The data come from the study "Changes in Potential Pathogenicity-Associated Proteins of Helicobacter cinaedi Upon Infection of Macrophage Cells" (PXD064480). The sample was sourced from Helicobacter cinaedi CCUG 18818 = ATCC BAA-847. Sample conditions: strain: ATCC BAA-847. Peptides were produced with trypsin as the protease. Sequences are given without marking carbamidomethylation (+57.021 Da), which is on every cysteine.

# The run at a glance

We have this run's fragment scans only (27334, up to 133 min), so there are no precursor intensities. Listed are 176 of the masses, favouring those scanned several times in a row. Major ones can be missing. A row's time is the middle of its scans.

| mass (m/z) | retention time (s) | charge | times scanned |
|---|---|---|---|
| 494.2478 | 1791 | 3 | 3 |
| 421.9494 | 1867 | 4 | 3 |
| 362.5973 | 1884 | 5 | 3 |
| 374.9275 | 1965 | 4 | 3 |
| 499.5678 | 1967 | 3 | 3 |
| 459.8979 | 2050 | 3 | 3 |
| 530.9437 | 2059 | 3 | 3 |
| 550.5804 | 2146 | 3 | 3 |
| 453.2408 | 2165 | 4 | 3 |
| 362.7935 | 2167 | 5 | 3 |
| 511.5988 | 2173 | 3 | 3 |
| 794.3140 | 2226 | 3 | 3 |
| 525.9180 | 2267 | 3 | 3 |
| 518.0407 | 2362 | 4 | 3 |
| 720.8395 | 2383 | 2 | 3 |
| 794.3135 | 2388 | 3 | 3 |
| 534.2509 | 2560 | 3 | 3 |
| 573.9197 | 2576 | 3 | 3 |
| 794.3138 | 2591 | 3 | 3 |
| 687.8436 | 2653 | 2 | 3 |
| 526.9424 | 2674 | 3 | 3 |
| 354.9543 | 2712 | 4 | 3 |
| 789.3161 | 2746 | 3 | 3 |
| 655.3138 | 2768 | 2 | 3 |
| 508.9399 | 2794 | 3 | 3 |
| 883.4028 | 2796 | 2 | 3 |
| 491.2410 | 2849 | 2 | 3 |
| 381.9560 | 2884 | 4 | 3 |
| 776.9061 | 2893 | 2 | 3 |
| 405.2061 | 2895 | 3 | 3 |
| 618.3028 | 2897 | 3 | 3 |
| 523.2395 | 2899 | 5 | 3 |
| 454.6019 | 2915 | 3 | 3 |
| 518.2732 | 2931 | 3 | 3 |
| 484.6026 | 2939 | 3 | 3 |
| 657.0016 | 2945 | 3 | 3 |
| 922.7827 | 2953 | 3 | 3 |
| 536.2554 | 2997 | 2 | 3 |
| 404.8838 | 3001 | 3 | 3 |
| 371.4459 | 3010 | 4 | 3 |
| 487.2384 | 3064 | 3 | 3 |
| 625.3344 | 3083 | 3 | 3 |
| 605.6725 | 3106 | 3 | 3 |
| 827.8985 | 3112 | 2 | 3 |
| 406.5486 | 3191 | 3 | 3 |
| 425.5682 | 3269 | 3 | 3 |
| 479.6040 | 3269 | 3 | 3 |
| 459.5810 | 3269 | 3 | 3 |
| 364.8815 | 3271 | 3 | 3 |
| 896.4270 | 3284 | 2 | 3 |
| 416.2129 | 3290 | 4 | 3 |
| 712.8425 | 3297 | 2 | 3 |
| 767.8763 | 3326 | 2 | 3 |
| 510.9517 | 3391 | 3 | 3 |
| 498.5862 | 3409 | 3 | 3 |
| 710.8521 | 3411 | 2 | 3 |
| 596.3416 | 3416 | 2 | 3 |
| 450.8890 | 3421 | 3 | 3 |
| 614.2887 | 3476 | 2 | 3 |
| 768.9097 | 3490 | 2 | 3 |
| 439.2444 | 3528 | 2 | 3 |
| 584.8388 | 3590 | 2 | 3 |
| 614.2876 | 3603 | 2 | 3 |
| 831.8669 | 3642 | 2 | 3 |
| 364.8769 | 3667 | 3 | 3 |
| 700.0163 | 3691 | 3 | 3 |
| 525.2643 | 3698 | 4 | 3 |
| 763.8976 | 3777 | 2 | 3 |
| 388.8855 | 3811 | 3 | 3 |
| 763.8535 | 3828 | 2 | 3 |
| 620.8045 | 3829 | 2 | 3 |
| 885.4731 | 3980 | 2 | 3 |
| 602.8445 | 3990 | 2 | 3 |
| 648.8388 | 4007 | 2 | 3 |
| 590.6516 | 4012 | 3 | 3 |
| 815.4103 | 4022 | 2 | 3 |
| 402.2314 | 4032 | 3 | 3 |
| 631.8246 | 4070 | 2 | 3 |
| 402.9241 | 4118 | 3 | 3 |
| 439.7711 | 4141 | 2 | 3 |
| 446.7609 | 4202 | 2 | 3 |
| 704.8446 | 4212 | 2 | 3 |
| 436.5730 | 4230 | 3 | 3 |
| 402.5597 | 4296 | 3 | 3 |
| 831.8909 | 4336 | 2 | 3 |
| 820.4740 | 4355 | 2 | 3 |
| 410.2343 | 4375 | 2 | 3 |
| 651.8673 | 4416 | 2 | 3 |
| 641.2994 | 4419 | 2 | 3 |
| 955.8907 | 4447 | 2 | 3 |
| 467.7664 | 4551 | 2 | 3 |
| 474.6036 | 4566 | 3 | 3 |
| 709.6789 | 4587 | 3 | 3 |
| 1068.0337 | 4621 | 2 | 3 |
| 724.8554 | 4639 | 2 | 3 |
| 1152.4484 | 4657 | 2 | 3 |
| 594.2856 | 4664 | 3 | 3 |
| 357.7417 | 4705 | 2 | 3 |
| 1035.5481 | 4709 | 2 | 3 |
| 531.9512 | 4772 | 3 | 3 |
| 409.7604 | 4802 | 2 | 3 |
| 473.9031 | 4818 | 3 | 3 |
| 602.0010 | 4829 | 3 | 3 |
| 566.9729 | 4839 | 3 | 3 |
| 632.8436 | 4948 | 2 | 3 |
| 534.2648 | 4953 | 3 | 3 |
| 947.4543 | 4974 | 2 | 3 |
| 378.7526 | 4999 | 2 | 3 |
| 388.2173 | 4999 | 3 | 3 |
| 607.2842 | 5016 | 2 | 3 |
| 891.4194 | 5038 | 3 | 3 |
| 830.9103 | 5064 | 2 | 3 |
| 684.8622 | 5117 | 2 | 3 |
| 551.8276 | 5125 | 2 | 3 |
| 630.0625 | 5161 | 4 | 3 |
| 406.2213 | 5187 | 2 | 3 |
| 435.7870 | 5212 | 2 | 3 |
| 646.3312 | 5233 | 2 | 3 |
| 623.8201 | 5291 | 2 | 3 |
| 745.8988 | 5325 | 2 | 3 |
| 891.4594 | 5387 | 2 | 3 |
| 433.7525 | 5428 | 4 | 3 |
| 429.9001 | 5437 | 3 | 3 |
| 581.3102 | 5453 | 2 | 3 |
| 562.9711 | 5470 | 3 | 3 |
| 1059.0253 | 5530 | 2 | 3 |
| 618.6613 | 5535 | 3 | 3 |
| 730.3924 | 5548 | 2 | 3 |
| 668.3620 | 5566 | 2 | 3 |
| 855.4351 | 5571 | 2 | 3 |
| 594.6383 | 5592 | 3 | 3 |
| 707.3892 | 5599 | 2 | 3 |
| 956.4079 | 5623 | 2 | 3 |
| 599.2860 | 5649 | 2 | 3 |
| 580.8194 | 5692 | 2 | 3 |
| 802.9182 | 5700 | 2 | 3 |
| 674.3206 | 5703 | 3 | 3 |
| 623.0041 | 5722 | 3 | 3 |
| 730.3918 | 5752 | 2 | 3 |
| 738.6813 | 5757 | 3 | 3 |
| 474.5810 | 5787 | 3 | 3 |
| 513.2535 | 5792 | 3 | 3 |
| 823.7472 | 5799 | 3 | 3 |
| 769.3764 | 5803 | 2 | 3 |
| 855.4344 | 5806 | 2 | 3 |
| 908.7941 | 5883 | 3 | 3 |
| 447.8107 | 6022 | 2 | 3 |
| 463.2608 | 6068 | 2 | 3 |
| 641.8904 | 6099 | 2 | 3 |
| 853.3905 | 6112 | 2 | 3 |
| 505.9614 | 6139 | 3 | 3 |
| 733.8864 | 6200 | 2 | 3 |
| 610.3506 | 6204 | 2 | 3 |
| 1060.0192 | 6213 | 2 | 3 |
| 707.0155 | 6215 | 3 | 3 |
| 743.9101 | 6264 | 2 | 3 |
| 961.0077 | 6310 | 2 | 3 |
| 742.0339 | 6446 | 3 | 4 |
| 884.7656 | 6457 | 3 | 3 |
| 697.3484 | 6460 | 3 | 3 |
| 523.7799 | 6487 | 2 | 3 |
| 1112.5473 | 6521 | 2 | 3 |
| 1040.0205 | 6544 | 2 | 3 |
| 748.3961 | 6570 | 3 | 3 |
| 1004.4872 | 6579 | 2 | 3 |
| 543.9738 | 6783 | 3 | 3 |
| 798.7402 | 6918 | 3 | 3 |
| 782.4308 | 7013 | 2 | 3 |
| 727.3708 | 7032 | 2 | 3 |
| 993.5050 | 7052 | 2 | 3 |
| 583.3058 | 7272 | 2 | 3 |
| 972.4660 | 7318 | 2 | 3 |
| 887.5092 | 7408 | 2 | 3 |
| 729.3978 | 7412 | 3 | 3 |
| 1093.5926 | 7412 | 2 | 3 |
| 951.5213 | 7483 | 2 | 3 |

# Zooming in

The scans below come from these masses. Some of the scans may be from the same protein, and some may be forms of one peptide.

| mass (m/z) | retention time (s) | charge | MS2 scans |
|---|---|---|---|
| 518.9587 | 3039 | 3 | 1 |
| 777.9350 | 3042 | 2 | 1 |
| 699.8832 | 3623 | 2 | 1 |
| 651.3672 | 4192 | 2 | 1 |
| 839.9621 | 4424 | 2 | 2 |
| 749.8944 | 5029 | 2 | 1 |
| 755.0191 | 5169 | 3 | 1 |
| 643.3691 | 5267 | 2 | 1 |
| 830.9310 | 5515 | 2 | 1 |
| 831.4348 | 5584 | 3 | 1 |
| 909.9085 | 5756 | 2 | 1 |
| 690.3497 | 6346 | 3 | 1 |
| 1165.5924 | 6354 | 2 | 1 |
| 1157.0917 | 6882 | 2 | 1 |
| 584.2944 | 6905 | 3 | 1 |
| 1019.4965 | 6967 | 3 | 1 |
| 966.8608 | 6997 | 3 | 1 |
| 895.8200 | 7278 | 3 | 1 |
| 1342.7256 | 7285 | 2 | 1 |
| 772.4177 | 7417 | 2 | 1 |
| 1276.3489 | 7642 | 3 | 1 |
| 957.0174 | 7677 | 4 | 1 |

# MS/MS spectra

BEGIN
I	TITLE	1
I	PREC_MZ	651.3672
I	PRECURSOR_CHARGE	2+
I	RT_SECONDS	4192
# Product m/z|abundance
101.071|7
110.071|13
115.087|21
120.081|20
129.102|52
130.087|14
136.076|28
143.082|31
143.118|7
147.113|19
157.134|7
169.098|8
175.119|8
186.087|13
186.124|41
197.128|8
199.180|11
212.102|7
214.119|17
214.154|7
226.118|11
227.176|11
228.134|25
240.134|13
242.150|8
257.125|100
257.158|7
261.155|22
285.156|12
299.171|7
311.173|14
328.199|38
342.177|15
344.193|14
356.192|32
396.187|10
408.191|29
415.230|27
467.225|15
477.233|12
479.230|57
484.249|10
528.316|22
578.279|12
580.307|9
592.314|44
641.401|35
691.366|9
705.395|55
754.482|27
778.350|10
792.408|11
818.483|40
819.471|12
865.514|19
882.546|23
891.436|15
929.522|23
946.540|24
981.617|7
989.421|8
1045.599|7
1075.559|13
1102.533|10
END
Plausible peptides:
1. AANVQIIIAM[Oxidation]NK (prob. 99%)
Peak identities: 147.113 = y1 +K, 261.155 = y2 +N, 408.191 = y3 +M[Oxidation], 479.230 = y4 +A, 592.314 = y5 +I, 705.395 = y6 +I, 818.483 = y7 +I, 946.540 = y8 +Q, 1045.599 = y9 +V, 143.082 = b2 +AA, 257.125 = b3 +N, 356.192 = b4 +V, 484.249 = b5 +Q, 129.102 = y1-H2O, 130.087 = y1-NH3, 344.193 = y3-CH4SO, 415.230 = y4-CH4SO, 528.316 = y5-CH4SO, 641.401 = y6-CH4SO, 754.482 = y7-CH4SO, 882.546 = y8-CH4SO, 929.522 = y8-NH3, 467.225 = b5-NH3, 580.307 = b6-NH3, 115.087 = a2, 328.199 = a4, 186.087 = int AN, 186.124 = int NV-CO, 199.180 = int II-CO, 214.119 = int NV, 214.154 = int QI-CO, 227.176 = int II, 242.150 = int QI, 285.156 = int ANV, 342.177 = int NVQ, 101.071 = imm Q
Further peaks fit a co-eluting peptide: VQAIICTDINR (2+), giving 175.119 = y1, 228.134 = b2, 299.171 = b3, 778.350 = y6, 891.436 = y7, 1075.559 = y9

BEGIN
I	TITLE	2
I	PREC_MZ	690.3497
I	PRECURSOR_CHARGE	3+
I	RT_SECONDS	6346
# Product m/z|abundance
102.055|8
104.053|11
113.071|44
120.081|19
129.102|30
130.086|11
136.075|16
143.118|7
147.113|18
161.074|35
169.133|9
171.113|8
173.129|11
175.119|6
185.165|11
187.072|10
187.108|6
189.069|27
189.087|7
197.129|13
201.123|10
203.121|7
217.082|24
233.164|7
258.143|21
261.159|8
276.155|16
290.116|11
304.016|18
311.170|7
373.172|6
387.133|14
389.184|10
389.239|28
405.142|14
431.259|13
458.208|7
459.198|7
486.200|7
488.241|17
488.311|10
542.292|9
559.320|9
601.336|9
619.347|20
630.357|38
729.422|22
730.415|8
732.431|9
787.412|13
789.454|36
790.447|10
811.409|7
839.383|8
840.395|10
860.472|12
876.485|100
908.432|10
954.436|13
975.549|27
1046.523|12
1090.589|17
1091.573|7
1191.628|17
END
Plausible peptides:
1. STKVTFDELGEMVAQGNLK via the M+2 peak (prob. 90%)
Peak identities: 147.113 = y1 +K, 431.259 = y4 +GNL, 559.320 = y5 +Q, 630.357 = y6 +A, 729.422 = y7 +V, 860.472 = y8 +M, 1046.523 = y10 +GE, 189.087 = b2 +ST, 908.432 = b8, 129.102 = y1-H2O, 130.086 = y1-NH3, 542.292 = y5-NH3, 102.055 = imm E, 104.053 = imm M, 120.081 = imm F

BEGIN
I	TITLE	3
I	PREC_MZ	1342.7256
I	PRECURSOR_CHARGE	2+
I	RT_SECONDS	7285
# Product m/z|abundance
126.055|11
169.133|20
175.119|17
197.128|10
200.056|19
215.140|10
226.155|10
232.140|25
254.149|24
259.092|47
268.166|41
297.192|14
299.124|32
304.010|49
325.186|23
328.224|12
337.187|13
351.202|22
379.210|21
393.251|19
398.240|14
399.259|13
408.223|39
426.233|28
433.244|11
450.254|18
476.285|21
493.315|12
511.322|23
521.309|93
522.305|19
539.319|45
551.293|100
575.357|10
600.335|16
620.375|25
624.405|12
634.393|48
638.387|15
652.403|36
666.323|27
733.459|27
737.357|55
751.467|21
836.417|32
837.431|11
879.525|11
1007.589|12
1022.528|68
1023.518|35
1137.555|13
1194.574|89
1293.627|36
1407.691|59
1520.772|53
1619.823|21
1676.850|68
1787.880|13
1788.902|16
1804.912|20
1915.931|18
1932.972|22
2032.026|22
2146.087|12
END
Plausible peptides:
1. GPVATIIVQQGVLNVGDSVVADTAFGR via the M+1 peak (prob. 99%)
Peak identities: 175.119 = y1 +R, 232.140 = y2 +G, 379.210 = y3 +F, 450.254 = y4 +A, 551.293 = y5 +T, 666.323 = y6 +D, 737.357 = y7 +A, 836.417 = y8 +V, 1022.528 = y10 +SV, 1137.555 = y11 +D, 1194.574 = y12 +G, 1293.627 = y13 +V, 1407.691 = y14 +N, 1520.772 = y15 +L, 1619.823 = y16 +V, 1676.850 = y17 +G, 1804.912 = y18 +Q, 1932.972 = y19 +Q, 2032.026 = y20 +V, 254.149 = b3 +GPV, 325.186 = b4 +A, 426.233 = b5 +T, 539.319 = b6 +I, 652.403 = b7 +I, 751.467 = b8 +V, 879.525 = b9 +Q, 1007.589 = b10 +Q, 1787.880 = y18-NH3, 1915.931 = y19-NH3, 408.223 = b5-H2O, 521.309 = b6-H2O, 634.393 = b7-H2O, 733.459 = b8-H2O, 226.155 = a3, 297.192 = a4, 398.240 = a5, 511.322 = a6, 624.405 = a7, 169.133 = int PV-CO, 197.128 = int PV, 215.140 = int TI, 268.166 = int PVA, 328.224 = int TII, 399.259 = int ATII

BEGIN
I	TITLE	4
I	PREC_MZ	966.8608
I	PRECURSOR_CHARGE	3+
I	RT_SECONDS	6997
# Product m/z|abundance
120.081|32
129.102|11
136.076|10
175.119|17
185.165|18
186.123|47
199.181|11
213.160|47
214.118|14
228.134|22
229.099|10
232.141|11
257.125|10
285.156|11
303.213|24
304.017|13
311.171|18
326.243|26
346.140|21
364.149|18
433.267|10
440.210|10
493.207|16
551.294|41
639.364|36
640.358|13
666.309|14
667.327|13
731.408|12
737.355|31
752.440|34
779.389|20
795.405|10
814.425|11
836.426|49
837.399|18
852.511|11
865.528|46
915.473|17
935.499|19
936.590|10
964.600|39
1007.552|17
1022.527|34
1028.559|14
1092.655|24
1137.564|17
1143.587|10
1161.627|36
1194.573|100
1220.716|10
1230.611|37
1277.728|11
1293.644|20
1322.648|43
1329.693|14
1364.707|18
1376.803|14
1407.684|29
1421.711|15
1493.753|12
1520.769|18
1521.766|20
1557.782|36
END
Plausible peptides:
1. GRGPVATIIVQQGVLNVGDSVVADTAFGR via the M+2 peak (prob. 99%)
Peak identities: 175.119 = y1 +R, 232.141 = y2 +G, 551.294 = y5 +TAF, 737.355 = y7 +AD, 836.426 = y8 +V, 935.499 = y9 +V, 1022.527 = y10 +S, 1137.564 = y11 +D, 1194.573 = y12 +G, 1293.644 = y13 +V, 1407.684 = y14 +N, 1520.769 = y15 +L, 639.364 = b7, 752.440 = b8 +I, 865.528 = b9 +I, 433.267 = b9 2+, 964.600 = b10 +V, 1092.655 = b11 +Q, 1220.716 = b12 +Q, 1277.728 = b13 +G, 1376.803 = b14 +V, 185.165 = int IV-CO, 186.123 = int NV-CO, 213.160 = int IV, 214.118 = int NV, 228.134 = int VQ, 257.125 = int QQ, 285.156 = int QGV, 326.243 = int IIV, 120.081 = imm F, 1521.766 = y15 isotope

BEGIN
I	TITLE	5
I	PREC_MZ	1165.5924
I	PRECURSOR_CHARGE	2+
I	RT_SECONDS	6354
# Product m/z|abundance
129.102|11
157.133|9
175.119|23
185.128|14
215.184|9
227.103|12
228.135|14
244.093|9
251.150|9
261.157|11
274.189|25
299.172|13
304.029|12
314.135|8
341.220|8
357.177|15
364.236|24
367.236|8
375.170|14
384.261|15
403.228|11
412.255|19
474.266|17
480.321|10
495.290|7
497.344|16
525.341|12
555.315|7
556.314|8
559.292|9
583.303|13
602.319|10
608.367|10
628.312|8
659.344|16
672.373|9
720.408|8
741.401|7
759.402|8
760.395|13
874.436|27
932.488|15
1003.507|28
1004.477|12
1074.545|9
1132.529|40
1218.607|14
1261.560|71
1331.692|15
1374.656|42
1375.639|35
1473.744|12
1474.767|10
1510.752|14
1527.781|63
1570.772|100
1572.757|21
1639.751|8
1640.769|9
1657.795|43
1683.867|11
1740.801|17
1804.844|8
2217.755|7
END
Plausible peptides:
1. ALLGGLM[Oxidation]SPVIEEENTGQAEVR via the M+1 peak (prob. 99%)
Peak identities: 175.119 = y1 +R, 274.189 = y2 +V, 403.228 = y3 +E, 474.266 = y4 +A, 602.319 = y5 +Q, 659.344 = y6 +G, 760.395 = y7 +T, 874.436 = y8 +N, 1132.529 = y10 +EE, 1261.560 = y11 +E, 1374.656 = y12 +I, 1473.744 = y13 +V, 1570.772 = y14 +P, 1657.795 = y15 +S, 1804.844 = y16 +M[Oxidation], 185.128 = b2 +AL, 412.255 = b5 +LGG, 525.341 = b6 +L, 672.373 = b7 +M[Oxidation], 759.402 = b8 +S, 1640.769 = y15-NH3, 741.401 = b8-H2O, 157.133 = a2, 384.261 = a5, 497.344 = a6, 228.135 = int LGG, 244.093 = int EN, 341.220 = int LLGG, 375.170 = int GGLM[Oxidation]

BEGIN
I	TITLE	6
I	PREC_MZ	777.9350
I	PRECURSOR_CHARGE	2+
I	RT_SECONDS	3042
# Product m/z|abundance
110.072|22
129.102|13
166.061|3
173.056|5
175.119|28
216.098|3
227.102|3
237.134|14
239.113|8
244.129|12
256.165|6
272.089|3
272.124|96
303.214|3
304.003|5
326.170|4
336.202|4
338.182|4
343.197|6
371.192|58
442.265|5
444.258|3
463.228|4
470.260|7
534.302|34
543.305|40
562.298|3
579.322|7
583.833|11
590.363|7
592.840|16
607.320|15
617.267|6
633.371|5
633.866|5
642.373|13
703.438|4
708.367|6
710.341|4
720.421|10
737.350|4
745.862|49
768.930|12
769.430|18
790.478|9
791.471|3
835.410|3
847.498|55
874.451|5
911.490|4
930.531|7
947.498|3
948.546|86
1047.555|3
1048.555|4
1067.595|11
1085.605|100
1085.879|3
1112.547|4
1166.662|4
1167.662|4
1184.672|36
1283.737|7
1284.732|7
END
Plausible peptides:
1. DGVVVHTGSISSLKR (prob. 99%)
Peak identities: 175.119 = y1 +R, 303.214 = y2 +K, 590.363 = y5 +SSL, 703.438 = y6 +I, 790.478 = y7 +S, 847.498 = y8 +G, 948.546 = y9 +T, 1085.605 = y10 +H, 543.305 = y10 2+, 1184.672 = y11 +V, 592.840 = y11 2+, 1283.737 = y12 +V, 642.373 = y12 2+, 720.421 = y14 2+ +GV, 173.056 = b2 +DG, 272.124 = b3 +V, 371.192 = b4 +V, 470.260 = b5 +V, 607.320 = b6 +H, 708.367 = b7 +T, 930.531 = y9-H2O, 1067.595 = y10-H2O, 534.302 = y10-H2O 2+, 1166.662 = y11-H2O, 583.833 = y11-H2O 2+, 633.371 = y12-H2O 2+, 633.866 = y12-NH3 2+, 947.498 = b10-H2O, 244.129 = a3, 343.197 = a4, 442.265 = a5, 579.322 = a6, 768.930 = prec-H2O 2+, 237.134 = int VH, 239.113 = int HT, 256.165 = int GVV, 336.202 = int VVH, 338.182 = int VHT, 110.072 = imm H, 769.430 = prec-H2O 2+ isotope, 1167.662 = y11-H2O isotope, 1284.732 = y12 isotope

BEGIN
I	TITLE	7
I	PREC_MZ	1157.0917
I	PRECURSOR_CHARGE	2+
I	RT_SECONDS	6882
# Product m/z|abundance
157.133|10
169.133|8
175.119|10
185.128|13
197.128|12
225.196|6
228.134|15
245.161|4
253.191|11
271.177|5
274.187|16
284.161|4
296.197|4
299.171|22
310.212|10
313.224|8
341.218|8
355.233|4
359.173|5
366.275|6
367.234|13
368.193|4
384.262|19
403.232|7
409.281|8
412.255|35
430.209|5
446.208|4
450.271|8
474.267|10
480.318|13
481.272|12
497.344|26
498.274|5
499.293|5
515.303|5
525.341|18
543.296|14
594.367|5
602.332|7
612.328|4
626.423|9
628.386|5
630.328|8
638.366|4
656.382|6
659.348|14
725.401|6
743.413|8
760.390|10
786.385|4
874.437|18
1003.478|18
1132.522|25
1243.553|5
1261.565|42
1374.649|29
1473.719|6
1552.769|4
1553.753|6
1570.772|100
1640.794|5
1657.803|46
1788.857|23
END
Plausible peptides:
1. ALLGGLMSPVIEEENTGQAEVR (prob. 99%)
Peak identities: 175.119 = y1 +R, 274.187 = y2 +V, 403.232 = y3 +E, 474.267 = y4 +A, 659.348 = y6 +GQ, 760.390 = y7 +T, 874.437 = y8 +N, 1003.478 = y9 +E, 1132.522 = y10 +E, 1261.565 = y11 +E, 1374.649 = y12 +I, 1473.719 = y13 +V, 1570.772 = y14 +P, 1657.803 = y15 +S, 1788.857 = y16 +M, 185.128 = b2 +AL, 355.233 = b4 +LG, 412.255 = b5 +G, 525.341 = b6 +L, 656.382 = b7 +M, 743.413 = b8 +S, 1243.553 = y11-H2O, 1552.769 = y14-H2O, 1553.753 = y14-NH3, 638.366 = b7-H2O, 725.401 = b8-H2O, 157.133 = a2, 384.262 = a5, 497.344 = a6, 628.386 = a7, 169.133 = int PV-CO, 197.128 = int PV, 228.134 = int LGG, 284.161 = int SPV, 310.212 = int PVI, 341.218 = int LLGG, 359.173 = int GGLM

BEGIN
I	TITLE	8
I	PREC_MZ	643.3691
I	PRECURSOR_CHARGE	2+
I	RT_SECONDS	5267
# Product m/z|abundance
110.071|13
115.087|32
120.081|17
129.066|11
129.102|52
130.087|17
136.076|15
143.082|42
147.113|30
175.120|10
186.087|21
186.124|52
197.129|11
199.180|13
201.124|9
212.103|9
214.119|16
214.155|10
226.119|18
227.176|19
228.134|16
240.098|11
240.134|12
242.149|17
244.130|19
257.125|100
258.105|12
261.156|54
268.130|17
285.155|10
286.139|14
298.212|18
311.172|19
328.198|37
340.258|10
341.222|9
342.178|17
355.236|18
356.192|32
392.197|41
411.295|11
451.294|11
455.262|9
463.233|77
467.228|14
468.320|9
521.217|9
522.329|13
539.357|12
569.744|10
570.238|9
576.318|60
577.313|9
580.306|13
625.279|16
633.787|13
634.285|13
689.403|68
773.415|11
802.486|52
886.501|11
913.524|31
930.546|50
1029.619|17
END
Relative to scan 1, this peptide measures about 16.00 Da lighter. Shared peaks include scan 1's b2, b3, b4, y1 and y2. Shifted by that mass: that scan's y3 to 392.197, y4 to 463.233, y5 to 576.318, y6 to 689.403, y7 to 802.486.
Plausible peptides:
1. AANVQIIIAMNK (prob. 99%)
Peak identities: 147.113 = y1 +K, 261.156 = y2 +N, 392.197 = y3 +M, 463.233 = y4 +A, 576.318 = y5 +I, 689.403 = y6 +I, 802.486 = y7 +I, 930.546 = y8 +Q, 1029.619 = y9 +V, 143.082 = b2 +AA, 257.125 = b3 +N, 356.192 = b4 +V, 129.102 = y1-H2O, 130.087 = y1-NH3, 244.130 = y2-NH3, 913.524 = y8-NH3, 240.098 = b3-NH3, 467.228 = b5-NH3, 580.306 = b6-NH3, 115.087 = a2, 328.198 = a4, 186.087 = int AN, 186.124 = int NV-CO, 199.180 = int II-CO, 214.119 = int NV, 214.155 = int QI-CO, 227.176 = int II, 228.134 = int VQ, 242.149 = int QI, 285.155 = int ANV, 298.212 = int IIA, 340.258 = int III, 342.178 = int NVQ, 355.236 = int QII, 411.295 = int IIIA, 455.262 = int NVQI, 468.320 = int QIII

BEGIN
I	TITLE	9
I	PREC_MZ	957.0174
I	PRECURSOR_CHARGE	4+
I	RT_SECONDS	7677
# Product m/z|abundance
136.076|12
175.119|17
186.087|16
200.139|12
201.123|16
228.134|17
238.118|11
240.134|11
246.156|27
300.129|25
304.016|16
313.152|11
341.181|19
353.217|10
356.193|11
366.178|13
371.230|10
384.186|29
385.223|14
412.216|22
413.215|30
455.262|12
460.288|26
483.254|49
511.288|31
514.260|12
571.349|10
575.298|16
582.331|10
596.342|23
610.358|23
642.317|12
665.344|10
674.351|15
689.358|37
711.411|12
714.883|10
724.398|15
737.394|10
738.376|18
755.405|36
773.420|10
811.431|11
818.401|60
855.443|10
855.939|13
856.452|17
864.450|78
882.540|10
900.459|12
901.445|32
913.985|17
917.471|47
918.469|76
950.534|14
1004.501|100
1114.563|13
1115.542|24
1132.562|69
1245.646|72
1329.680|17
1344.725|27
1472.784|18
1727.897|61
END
Plausible peptides:
1. GQNITQLYPSGVAVVTGLSLVPSAGAVLQSVENDTIAR (prob. 99%)
Peak identities: 175.119 = y1 +R, 246.156 = y2 +A, 460.288 = y4 +TI, 689.358 = y6 +ND, 818.401 = y7 +E, 917.471 = y8 +V, 1004.501 = y9 +S, 1132.562 = y10 +Q, 1245.646 = y11 +L, 1344.725 = y12 +V, 1472.784 = y14 +GA, 1727.897 = y17 +PSA, 864.450 = y17 2+, 913.985 = y18 2+ +V, 186.087 = b2 +GQ, 300.129 = b3 +N, 413.215 = b4 +I, 514.260 = b5 +T, 642.317 = b6 +Q, 755.405 = b7 +L, 918.469 = b8 +Y, 1329.680 = b13, 1115.542 = y10-NH3, 855.443 = y17-H2O 2+, 855.939 = y17-NH3 2+, 737.394 = b7-H2O, 738.376 = b7-NH3, 900.459 = b8-H2O, 901.445 = b8-NH3, 200.139 = int NI-CO, 201.123 = int VT, 228.134 = int NI, 313.152 = int PSAG, 341.181 = int PSGV, 356.193 = int QNI, 371.230 = int AVVT, 384.186 = int PSAGA, 483.254 = int PSAGAV, 511.288 = int PSGVAV, 136.076 = imm Y

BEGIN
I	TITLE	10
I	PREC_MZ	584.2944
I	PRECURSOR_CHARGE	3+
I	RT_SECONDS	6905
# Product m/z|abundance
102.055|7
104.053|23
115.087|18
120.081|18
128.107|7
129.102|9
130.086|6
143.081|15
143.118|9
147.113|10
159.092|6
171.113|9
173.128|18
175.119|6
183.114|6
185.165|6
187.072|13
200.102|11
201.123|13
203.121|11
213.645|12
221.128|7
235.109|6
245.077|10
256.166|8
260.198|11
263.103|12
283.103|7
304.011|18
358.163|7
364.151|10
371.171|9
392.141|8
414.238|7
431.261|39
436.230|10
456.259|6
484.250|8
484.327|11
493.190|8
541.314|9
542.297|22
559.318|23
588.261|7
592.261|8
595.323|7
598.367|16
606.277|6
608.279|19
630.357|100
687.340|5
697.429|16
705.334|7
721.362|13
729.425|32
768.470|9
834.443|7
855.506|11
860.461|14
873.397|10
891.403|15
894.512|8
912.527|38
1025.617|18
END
Plausible peptides:
1. VTFDELGEMVAQGNLK (prob. 99%)
Peak identities: 147.113 = y1 +K, 260.198 = y2 +L, 431.261 = y4 +GN, 559.318 = y5 +Q, 630.357 = y6 +A, 729.425 = y7 +V, 860.461 = y8 +M, 201.123 = b2 +VT, 592.261 = b5 +FDE, 891.403 = b8 +LGE, 129.102 = y1-H2O, 130.086 = y1-NH3, 414.238 = y4-NH3, 542.297 = y5-NH3, 183.114 = b2-H2O, 687.340 = b6-H2O, 873.397 = b8-H2O, 173.128 = a2, 143.118 = int LG-CO, 171.113 = int LG, 187.072 = int GE, 200.102 = int AQ, 235.109 = int FD-CO, 245.077 = int DE, 263.103 = int FD, 358.163 = int DEL, 364.151 = int TFD, 493.190 = int TFDE, 102.055 = imm E, 104.053 = imm M, 120.081 = imm F

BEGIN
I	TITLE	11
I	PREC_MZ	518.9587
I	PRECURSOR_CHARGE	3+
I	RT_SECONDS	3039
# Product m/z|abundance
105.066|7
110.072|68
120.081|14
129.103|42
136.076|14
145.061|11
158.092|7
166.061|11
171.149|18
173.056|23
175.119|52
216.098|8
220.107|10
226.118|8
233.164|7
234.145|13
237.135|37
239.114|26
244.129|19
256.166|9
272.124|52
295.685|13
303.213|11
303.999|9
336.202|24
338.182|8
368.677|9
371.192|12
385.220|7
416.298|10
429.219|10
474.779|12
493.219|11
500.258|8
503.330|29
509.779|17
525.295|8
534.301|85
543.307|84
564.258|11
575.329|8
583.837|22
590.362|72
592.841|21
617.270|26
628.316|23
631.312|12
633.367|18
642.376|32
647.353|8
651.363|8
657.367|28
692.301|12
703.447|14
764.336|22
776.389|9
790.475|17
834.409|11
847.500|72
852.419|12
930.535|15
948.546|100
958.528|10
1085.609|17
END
Same neutral mass as scan 6, in a different charge state and at about the same time. Recurring here: scan 6's y6, y7, y8, y9, y10, y10 2+, y11 2+ and y12 2+.
Plausible peptides:
1. DGVVVHTGSISSLKR (prob. 99%)
Peak identities: 175.119 = y1 +R, 303.213 = y2 +K, 416.298 = y3 +L, 503.330 = y4 +S, 590.362 = y5 +S, 295.685 = y5 2+, 703.447 = y6 +I, 790.475 = y7 +S, 847.500 = y8 +G, 948.546 = y9 +T, 474.779 = y9 2+, 1085.609 = y10 +H, 543.307 = y10 2+, 592.841 = y11 2+ +V, 642.376 = y12 2+ +V, 173.056 = b2 +DG, 272.124 = b3 +V, 371.192 = b4 +V, 852.419 = b9, 158.092 = y1-NH3, 930.535 = y9-H2O, 534.301 = y10-H2O 2+, 583.837 = y11-H2O 2+, 633.367 = y12-H2O 2+, 834.409 = b9-H2O, 145.061 = a2, 244.129 = a3, 237.135 = int VH, 239.114 = int HT, 256.166 = int GVV, 336.202 = int VVH, 338.182 = int VHT, 110.072 = imm H

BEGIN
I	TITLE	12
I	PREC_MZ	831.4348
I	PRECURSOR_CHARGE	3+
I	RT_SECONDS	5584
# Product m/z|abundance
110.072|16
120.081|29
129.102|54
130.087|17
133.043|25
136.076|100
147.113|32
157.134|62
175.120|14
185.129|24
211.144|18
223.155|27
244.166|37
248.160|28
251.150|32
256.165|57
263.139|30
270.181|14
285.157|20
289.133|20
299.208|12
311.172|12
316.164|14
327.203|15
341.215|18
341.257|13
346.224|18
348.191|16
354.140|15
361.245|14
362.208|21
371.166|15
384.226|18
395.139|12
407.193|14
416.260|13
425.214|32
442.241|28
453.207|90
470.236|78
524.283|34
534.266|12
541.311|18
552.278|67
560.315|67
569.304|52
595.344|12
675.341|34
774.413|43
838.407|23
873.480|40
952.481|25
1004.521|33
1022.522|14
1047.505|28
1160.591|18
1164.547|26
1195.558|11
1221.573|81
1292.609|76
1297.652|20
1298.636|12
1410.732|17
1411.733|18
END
Plausible peptides:
1. ETFNIPKVGVIAGCMVVDGSIQR via the M+2 peak (prob. 90%)
Peak identities: 175.120 = y1 +R, 416.260 = y3 +IQ, 560.315 = y5 +GS, 675.341 = y6 +D, 774.413 = y7 +V, 873.480 = y8 +V, 1004.521 = y9 +M, 1164.547 = y10 +C, 1221.573 = y11 +G, 1292.609 = y12 +A, 256.165 = int VGV, 270.181 = int GVI, 120.081 = imm F, 133.043 = imm C(cam)

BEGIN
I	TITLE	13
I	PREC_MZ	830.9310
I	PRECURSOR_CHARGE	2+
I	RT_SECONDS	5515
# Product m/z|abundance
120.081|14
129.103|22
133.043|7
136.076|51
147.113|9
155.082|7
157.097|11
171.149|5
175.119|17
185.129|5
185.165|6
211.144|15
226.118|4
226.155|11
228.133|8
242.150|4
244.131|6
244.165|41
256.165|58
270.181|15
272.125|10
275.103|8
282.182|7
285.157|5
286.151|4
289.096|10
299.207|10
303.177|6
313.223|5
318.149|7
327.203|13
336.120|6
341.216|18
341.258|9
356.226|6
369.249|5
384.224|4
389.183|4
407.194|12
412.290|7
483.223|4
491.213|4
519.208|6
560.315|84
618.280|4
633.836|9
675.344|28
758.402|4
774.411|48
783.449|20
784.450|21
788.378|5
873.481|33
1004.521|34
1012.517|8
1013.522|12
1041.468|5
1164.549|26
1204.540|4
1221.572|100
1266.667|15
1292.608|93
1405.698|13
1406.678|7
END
Plausible peptides:
1. VGVIAGCMVVDGSIQR (prob. 99%)
Peak identities: 175.119 = y1 +R, 303.177 = y2 +Q, 560.315 = y5 +GSI, 675.344 = y6 +D, 774.411 = y7 +V, 873.481 = y8 +V, 1004.521 = y9 +M, 1164.549 = y10 +C, 1221.572 = y11 +G, 1292.608 = y12 +A, 1405.698 = y13 +I, 157.097 = b2 +VG, 256.165 = b3 +V, 369.249 = b4 +I, 788.378 = b8, 286.151 = y2-NH3, 1204.540 = y11-NH3, 129.103 = a2, 185.129 = int IA, 242.150 = int IQ, 270.181 = int GVI, 272.125 = int VDG, 289.096 = int AGC, 341.216 = int GVIA, 133.043 = imm C(cam)

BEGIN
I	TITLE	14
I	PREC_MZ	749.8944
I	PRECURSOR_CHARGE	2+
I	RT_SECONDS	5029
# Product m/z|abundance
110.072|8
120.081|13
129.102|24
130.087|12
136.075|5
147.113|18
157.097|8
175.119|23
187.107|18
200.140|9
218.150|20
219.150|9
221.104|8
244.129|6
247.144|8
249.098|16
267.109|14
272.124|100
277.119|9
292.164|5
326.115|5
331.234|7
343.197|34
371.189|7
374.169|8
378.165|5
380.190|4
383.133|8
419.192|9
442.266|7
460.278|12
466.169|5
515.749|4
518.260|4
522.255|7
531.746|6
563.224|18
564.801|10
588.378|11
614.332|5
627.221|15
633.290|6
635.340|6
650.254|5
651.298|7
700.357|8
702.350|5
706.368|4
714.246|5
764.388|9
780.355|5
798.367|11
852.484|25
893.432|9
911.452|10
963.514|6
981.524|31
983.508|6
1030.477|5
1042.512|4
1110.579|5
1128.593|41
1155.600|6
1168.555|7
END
Plausible peptides:
1. VGDVFETYKEIAK (prob. 99%)
Peak identities: 147.113 = y1 +K, 218.150 = y2 +A, 331.234 = y3 +I, 460.278 = y4 +E, 852.484 = y7 +TYK, 981.524 = y8 +E, 1128.593 = y9 +F, 564.801 = y9 2+, 614.332 = y10 2+ +V, 700.357 = y12 2+ +GD, 157.097 = b2 +VG, 272.124 = b3 +D, 371.189 = b4 +V, 518.260 = b5 +F, 1168.555 = b10, 130.087 = y1-NH3, 200.140 = y2-H2O, 442.266 = y4-H2O, 963.514 = y8-H2O, 1110.579 = y9-H2O, 129.102 = a2, 244.129 = a3, 343.197 = a4, 219.150 = int VF-CO, 247.144 = int VF, 277.119 = int FE, 292.164 = int YK, 378.165 = int FET, 419.192 = int GDVF, 522.255 = int ETYK, 120.081 = imm F, 136.075 = imm Y

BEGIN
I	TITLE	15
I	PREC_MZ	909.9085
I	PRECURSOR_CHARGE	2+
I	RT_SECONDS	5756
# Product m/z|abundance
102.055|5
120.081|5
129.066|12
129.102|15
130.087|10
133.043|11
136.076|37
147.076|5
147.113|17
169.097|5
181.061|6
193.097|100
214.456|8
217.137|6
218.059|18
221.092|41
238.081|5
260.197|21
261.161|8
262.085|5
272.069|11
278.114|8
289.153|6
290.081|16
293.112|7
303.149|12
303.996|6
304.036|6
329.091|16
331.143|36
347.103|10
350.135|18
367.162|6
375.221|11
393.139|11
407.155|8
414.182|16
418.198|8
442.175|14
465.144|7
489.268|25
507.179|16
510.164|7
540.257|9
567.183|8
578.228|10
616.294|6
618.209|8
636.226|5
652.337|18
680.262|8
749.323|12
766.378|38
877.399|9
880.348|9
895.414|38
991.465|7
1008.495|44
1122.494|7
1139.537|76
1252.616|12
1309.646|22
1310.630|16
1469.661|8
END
Plausible peptides:
1. GYECGIMLENYNDIK (prob. 99%)
Peak identities: 147.113 = y1 +K, 260.197 = y2 +I, 375.221 = y3 +D, 489.268 = y4 +N, 652.337 = y5 +Y, 766.378 = y6 +N, 895.414 = y7 +E, 1008.495 = y8 +L, 1139.537 = y9 +M, 1252.616 = y10 +I, 1309.646 = y11 +G, 1469.661 = y12 +C, 221.092 = b2 +GY, 350.135 = b3 +E, 510.164 = b4 +C, 567.183 = b5 +G, 680.262 = b6 +I, 129.102 = y1-H2O, 130.087 = y1-NH3, 877.399 = y7-H2O, 991.465 = y8-NH3, 1122.494 = y9-NH3, 193.097 = a2, 218.059 = int CG, 262.085 = int EC-CO, 272.069 = int EC-H2O, 278.114 = int NY, 290.081 = int EC, 293.112 = int YE, 329.091 = int ECG-H2O, 331.143 = int CGI, 347.103 = int ECG, 393.139 = int YND, 407.155 = int ENY, 507.179 = int NYND, 102.055 = imm E, 133.043 = imm C(cam), 136.076 = imm Y

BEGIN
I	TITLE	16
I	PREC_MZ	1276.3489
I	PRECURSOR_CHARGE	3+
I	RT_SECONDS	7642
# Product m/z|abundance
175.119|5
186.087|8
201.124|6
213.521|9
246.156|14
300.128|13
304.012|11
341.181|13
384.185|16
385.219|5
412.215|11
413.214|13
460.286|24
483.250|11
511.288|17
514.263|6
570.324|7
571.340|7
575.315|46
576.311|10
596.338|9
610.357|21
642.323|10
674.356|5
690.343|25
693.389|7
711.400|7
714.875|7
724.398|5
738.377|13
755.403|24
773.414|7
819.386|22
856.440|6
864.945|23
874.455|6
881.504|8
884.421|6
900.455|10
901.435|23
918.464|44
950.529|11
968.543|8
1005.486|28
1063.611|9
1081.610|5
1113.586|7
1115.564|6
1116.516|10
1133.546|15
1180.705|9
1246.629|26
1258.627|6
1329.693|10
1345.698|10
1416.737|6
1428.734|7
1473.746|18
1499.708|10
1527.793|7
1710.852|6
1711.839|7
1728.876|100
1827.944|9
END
Plausible peptides:
1. GQNITQLYPSGVAVVTGLSLVPSAGAVLQSVEN[Deamidated]DTIAR via the M+1 peak (prob. 90%)
Peak identities: 175.119 = y1 +R, 246.156 = y2 +A, 460.286 = y4 +TI, 575.315 = y5 +D, 690.343 = y6 +N[Deamidated], 819.386 = y7 +E, 1005.486 = y9 +SV, 1133.546 = y10 +Q, 1246.629 = y11 +L, 1345.698 = y12 +V, 1416.737 = y13 +A, 1473.746 = y14 +G, 1728.876 = y17 +PSA, 864.945 = y17 2+, 1827.944 = y18 +V, 186.087 = b2 +GQ, 300.128 = b3 +N, 413.214 = b4 +I, 514.263 = b5 +T, 642.323 = b6 +Q, 755.403 = b7 +L, 918.464 = b8 +Y, 1258.627 = b12, 1329.693 = b13 +A, 1428.734 = b14 +V, 1116.516 = y10-NH3, 1710.852 = y17-H2O, 1711.839 = y17-NH3, 856.440 = y17-NH3 2+, 738.377 = b7-NH3, 900.455 = b8-H2O, 901.435 = b8-NH3, 385.219 = a4, 201.124 = int VT, 341.181 = int PSGV, 384.185 = int PSAGA, 511.288 = int PSGVAV

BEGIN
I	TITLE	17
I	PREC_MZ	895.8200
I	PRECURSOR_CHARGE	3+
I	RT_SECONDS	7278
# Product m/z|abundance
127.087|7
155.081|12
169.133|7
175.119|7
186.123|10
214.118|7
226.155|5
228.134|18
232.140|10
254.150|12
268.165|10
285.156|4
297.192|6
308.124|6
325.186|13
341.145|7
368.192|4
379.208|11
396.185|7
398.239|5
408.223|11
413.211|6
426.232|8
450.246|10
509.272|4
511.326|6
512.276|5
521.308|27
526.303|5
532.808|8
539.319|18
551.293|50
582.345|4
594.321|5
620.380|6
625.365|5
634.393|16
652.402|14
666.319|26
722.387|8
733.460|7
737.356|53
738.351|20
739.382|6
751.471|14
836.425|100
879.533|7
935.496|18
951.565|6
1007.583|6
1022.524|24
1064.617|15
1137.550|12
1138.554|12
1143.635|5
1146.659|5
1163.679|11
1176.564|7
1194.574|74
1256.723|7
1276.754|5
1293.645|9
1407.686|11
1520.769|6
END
Plausible peptides:
1. GPVATIIVQQGVLNVGDSVVADTAFGR via the M+2 peak (prob. 99%)
Peak identities: 175.119 = y1 +R, 232.140 = y2 +G, 379.208 = y3 +F, 450.246 = y4 +A, 551.293 = y5 +T, 666.319 = y6 +D, 737.356 = y7 +A, 836.425 = y8 +V, 935.496 = y9 +V, 1022.524 = y10 +S, 1137.550 = y11 +D, 1194.574 = y12 +G, 1293.645 = y13 +V, 1407.686 = y14 +N, 1520.769 = y15 +L, 155.081 = b2 +GP, 254.150 = b3 +V, 325.186 = b4 +A, 426.232 = b5 +T, 539.319 = b6 +I, 652.402 = b7 +I, 751.471 = b8 +V, 879.533 = b9 +Q, 1007.583 = b10 +Q, 1064.617 = b11 +G, 1163.679 = b12 +V, 1276.754 = b13 +L, 1176.564 = y12-H2O, 408.223 = b5-H2O, 521.308 = b6-H2O, 634.393 = b7-H2O, 733.460 = b8-H2O, 1146.659 = b12-NH3, 127.087 = a2, 226.155 = a3, 297.192 = a4, 398.239 = a5, 511.326 = a6, 186.123 = int NV-CO, 214.118 = int NV, 228.134 = int VQ, 268.165 = int PVA, 285.156 = int QGV, 413.211 = int VQQG, 1138.554 = y11 isotope

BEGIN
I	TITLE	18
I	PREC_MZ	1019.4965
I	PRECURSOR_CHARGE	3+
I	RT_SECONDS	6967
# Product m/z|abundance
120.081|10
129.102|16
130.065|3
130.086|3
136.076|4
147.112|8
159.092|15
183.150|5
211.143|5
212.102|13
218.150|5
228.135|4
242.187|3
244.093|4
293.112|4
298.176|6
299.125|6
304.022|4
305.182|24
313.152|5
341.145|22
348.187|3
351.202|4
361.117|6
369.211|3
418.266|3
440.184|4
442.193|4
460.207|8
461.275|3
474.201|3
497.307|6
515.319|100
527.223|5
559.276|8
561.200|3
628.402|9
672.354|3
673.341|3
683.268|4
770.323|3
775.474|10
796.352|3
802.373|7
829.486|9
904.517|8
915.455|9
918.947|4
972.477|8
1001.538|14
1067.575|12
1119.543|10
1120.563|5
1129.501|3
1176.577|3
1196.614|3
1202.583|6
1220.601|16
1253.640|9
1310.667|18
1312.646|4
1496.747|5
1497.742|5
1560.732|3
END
Plausible peptides:
1. LKAECAELGFTPNEWGGEYEFIPISAK (prob. 99%)
Peak identities: 147.112 = y1 +K, 218.150 = y2 +A, 305.182 = y3 +S, 418.266 = y4 +I, 515.319 = y5 +P, 628.402 = y6 +I, 775.474 = y7 +F, 904.517 = y8 +E, 1067.575 = y9 +Y, 1196.614 = y10 +E, 1253.640 = y11 +G, 1310.667 = y12 +G, 1496.747 = y13 +W, 918.947 = y16 2+ +PNE, 242.187 = b2 +LK, 673.341 = b6, 802.373 = b7 +E, 915.455 = b8 +L, 972.477 = b9 +G, 1119.543 = b10 +F, 1220.601 = b11 +T, 1560.732 = b14 +PNE, 129.102 = y1-H2O, 130.086 = y1-NH3, 497.307 = y5-H2O, 1202.583 = b11-H2O, 183.150 = int IP-CO, 211.143 = int IP, 212.102 = int PN, 244.093 = int NE, 293.112 = int EY, 298.176 = int PIS, 313.152 = int TPN, 341.145 = int PNE, 361.117 = int AEC, 369.211 = int PISA, 440.184 = int YEF, 442.193 = int TPNE, 474.201 = int CAEL, 527.223 = int PNEW, 120.081 = imm F, 136.076 = imm Y, 159.092 = imm W, 1497.742 = y13 isotope

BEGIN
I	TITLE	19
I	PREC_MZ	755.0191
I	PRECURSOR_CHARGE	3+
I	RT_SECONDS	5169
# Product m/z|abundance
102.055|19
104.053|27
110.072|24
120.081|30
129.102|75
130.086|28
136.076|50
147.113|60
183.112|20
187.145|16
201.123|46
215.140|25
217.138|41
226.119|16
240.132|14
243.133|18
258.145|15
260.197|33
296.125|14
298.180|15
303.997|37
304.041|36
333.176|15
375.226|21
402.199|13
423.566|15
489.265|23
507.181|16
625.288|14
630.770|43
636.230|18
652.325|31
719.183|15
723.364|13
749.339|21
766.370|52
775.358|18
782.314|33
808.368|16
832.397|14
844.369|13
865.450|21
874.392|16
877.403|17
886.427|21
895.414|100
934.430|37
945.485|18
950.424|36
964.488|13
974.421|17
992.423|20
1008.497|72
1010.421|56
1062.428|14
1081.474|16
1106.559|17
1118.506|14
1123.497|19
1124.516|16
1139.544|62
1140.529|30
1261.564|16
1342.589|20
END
Plausible peptides:
1. EVSKGYECGIMLENYNDIK via the M+1 peak (prob. 99%)
Peak identities: 147.113 = y1 +K, 260.197 = y2 +I, 375.226 = y3 +D, 489.265 = y4 +N, 652.325 = y5 +Y, 766.370 = y6 +N, 895.414 = y7 +E, 1008.497 = y8 +L, 1139.544 = y9 +M, 1010.421 = b9, 1123.497 = b10 +I, 129.102 = y1-H2O, 130.086 = y1-NH3, 749.339 = y6-NH3, 877.403 = y7-H2O, 775.358 = b7-H2O, 992.423 = b9-H2O, 102.055 = a1, 201.123 = a2, 215.140 = int LE-CO, 243.133 = int LE, 507.181 = int NYND, 104.053 = imm M, 136.076 = imm Y

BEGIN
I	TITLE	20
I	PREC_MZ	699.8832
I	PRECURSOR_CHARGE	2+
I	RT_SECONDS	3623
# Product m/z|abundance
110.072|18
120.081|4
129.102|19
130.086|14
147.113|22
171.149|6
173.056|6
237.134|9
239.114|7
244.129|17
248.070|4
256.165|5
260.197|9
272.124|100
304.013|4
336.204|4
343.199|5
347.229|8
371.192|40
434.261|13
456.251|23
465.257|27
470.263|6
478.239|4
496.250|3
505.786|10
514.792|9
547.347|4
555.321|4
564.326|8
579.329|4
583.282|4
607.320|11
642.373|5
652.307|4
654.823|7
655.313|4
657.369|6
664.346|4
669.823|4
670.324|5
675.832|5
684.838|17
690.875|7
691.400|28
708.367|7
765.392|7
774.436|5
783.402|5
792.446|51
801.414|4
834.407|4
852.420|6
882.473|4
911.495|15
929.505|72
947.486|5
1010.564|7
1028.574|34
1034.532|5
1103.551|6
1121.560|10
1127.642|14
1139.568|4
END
Against scan 11, the neutral mass is about 156.10 Da lighter. Shared peaks include scan 11's b2, b3, b4 and b9. Shifted by that mass: scan 11's y2 to 147.113 (y1 here), y3 to 260.197 (y2 here), y4 to 347.229 (y3 here), y5 to 434.261 (y4 here), y6 to 547.347 (y5 here).
Plausible peptides:
1. DGVVVHTGSISSLK (prob. 99%)
Peak identities: 147.113 = y1 +K, 260.197 = y2 +L, 347.229 = y3 +S, 434.261 = y4 +S, 547.347 = y5 +I, 691.400 = y7 +GS, 792.446 = y8 +T, 929.505 = y9 +H, 465.257 = y9 2+, 1028.574 = y10 +V, 514.792 = y10 2+, 1127.642 = y11 +V, 564.326 = y11 2+, 642.373 = y13 2+ +GV, 173.056 = b2 +DG, 272.124 = b3 +V, 371.192 = b4 +V, 470.263 = b5 +V, 607.320 = b6 +H, 708.367 = b7 +T, 765.392 = b8 +G, 852.420 = b9 +S, 1139.568 = b12 +ISS, 129.102 = y1-H2O, 130.086 = y1-NH3, 774.436 = y8-H2O, 911.495 = y9-H2O, 456.251 = y9-H2O 2+, 1010.564 = y10-H2O, 505.786 = y10-H2O 2+, 555.321 = y11-H2O 2+, 834.407 = b9-H2O, 947.486 = b10-H2O, 1034.532 = b11-H2O, 1121.560 = b12-H2O, 244.129 = a3, 343.199 = a4, 579.329 = a6, 690.875 = prec-H2O 2+, 237.134 = int VH, 239.114 = int HT, 256.165 = int GVV, 336.204 = int VVH, 110.072 = imm H

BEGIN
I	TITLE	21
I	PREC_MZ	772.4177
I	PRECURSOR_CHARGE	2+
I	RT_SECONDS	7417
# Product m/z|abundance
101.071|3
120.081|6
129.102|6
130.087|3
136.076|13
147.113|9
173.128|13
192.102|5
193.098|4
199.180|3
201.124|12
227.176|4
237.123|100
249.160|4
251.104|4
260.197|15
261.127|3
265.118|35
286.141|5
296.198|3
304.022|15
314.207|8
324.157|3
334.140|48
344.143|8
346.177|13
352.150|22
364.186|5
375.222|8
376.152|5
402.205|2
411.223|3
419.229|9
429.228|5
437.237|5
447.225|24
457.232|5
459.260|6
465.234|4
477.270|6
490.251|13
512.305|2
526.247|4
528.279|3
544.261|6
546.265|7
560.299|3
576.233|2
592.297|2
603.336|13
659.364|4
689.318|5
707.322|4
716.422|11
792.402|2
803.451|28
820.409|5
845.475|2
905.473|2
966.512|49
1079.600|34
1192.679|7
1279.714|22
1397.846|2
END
Plausible peptides:
1. TYSIIYSLLDDIK (prob. 99%)
Peak identities: 147.113 = y1 +K, 260.197 = y2 +I, 375.222 = y3 +D, 490.251 = y4 +D, 603.336 = y5 +L, 716.422 = y6 +L, 803.451 = y7 +S, 966.512 = y8 +Y, 1079.600 = y9 +I, 1192.679 = y10 +I, 1279.714 = y11 +S, 265.118 = b2 +TY, 352.150 = b3 +S, 465.234 = b4 +I, 129.102 = y1-H2O, 130.087 = y1-NH3, 334.140 = b3-H2O, 447.225 = b4-H2O, 237.123 = a2, 324.157 = a3, 437.237 = a4, 173.128 = int SI-CO, 199.180 = int II-CO, 201.124 = int SI, 227.176 = int II, 251.104 = int YS, 296.198 = int SII-H2O, 314.207 = int SII, 344.143 = int LDD, 346.177 = int YSI-H2O, 364.186 = int YSI, 457.232 = int LLDD, 477.270 = int YSII, 136.076 = imm Y

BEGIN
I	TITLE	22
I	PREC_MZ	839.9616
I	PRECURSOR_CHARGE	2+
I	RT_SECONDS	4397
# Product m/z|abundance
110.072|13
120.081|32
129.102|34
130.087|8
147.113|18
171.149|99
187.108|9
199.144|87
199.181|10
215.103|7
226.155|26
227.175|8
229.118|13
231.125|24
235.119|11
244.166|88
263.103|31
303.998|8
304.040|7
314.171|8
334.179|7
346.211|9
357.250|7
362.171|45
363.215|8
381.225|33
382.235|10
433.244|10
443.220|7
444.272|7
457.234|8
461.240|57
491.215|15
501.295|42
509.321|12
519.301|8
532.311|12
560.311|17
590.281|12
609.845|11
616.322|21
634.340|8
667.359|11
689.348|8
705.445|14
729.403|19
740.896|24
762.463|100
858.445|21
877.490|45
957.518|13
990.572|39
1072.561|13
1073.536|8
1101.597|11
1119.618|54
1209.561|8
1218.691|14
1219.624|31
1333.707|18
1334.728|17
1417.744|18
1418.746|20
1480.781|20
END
Plausible peptides: none found

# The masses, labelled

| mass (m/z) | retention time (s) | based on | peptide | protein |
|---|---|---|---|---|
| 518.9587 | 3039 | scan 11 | DGVVVHTGSISSLKR | infB |
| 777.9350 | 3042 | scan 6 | DGVVVHTGSISSLKR | infB |
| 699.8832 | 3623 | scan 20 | DGVVVHTGSISSLK | infB |
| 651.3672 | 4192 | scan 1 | AANVQIIIAM[Oxidation]NK | infB |
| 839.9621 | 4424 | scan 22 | unknown | - |
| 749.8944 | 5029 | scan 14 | VGDVFETYKEIAK | infB |
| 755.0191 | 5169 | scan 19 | EVSKGYECGIMLENYNDIK via the M+1 peak | infB |
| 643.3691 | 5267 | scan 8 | AANVQIIIAMNK | infB |
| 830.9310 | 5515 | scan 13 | VGVIAGCMVVDGSIQR | infB |
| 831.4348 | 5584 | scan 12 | ETFNIPKVGVIAGCMVVDGSIQR via the M+2 peak | infB |
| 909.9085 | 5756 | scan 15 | GYECGIMLENYNDIK | infB |
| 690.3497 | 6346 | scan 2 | STKVTFDELGEMVAQGNLK via the M+2 peak | infB |
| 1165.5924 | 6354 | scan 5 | ALLGGLM[Oxidation]SPVIEEENTGQAEVR via the M+1 peak | infB |
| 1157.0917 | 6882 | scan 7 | ALLGGLMSPVIEEENTGQAEVR | infB |
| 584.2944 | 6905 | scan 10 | VTFDELGEMVAQGNLK | infB |
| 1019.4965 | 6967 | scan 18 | LKAECAELGFTPNEWGGEYEFIPISAK | infB |
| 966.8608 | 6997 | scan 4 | GRGPVATIIVQQGVLNVGDSVVADTAFGR via the M+2 peak | infB |
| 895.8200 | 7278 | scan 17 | GPVATIIVQQGVLNVGDSVVADTAFGR via the M+2 peak | infB |
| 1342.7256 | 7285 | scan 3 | GPVATIIVQQGVLNVGDSVVADTAFGR via the M+1 peak | infB |
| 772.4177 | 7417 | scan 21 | TYSIIYSLLDDIK | infB |
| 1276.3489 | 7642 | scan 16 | GQNITQLYPSGVAVVTGLSLVPSAGAVLQSVEN[Deamidated]DTIAR via the M+1 peak | infB |
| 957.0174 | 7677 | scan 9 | GQNITQLYPSGVAVVTGLSLVPSAGAVLQSVENDTIAR | infB |

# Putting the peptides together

- Scans 1, 2, 3, 4, 5, 6, 7, 8, 9, 10, 11, 12, 13, 14, 15, 16, 17, 18, 19, 20 and 21: 16 peptides of Translation initiation factor IF-2 (infB, A0AAI8MKP0). These scans cover residues 480-491, 502-528, 569-597, 606-643, 661-679, 760-817, 826-840 and 847-878 of its 882 residues.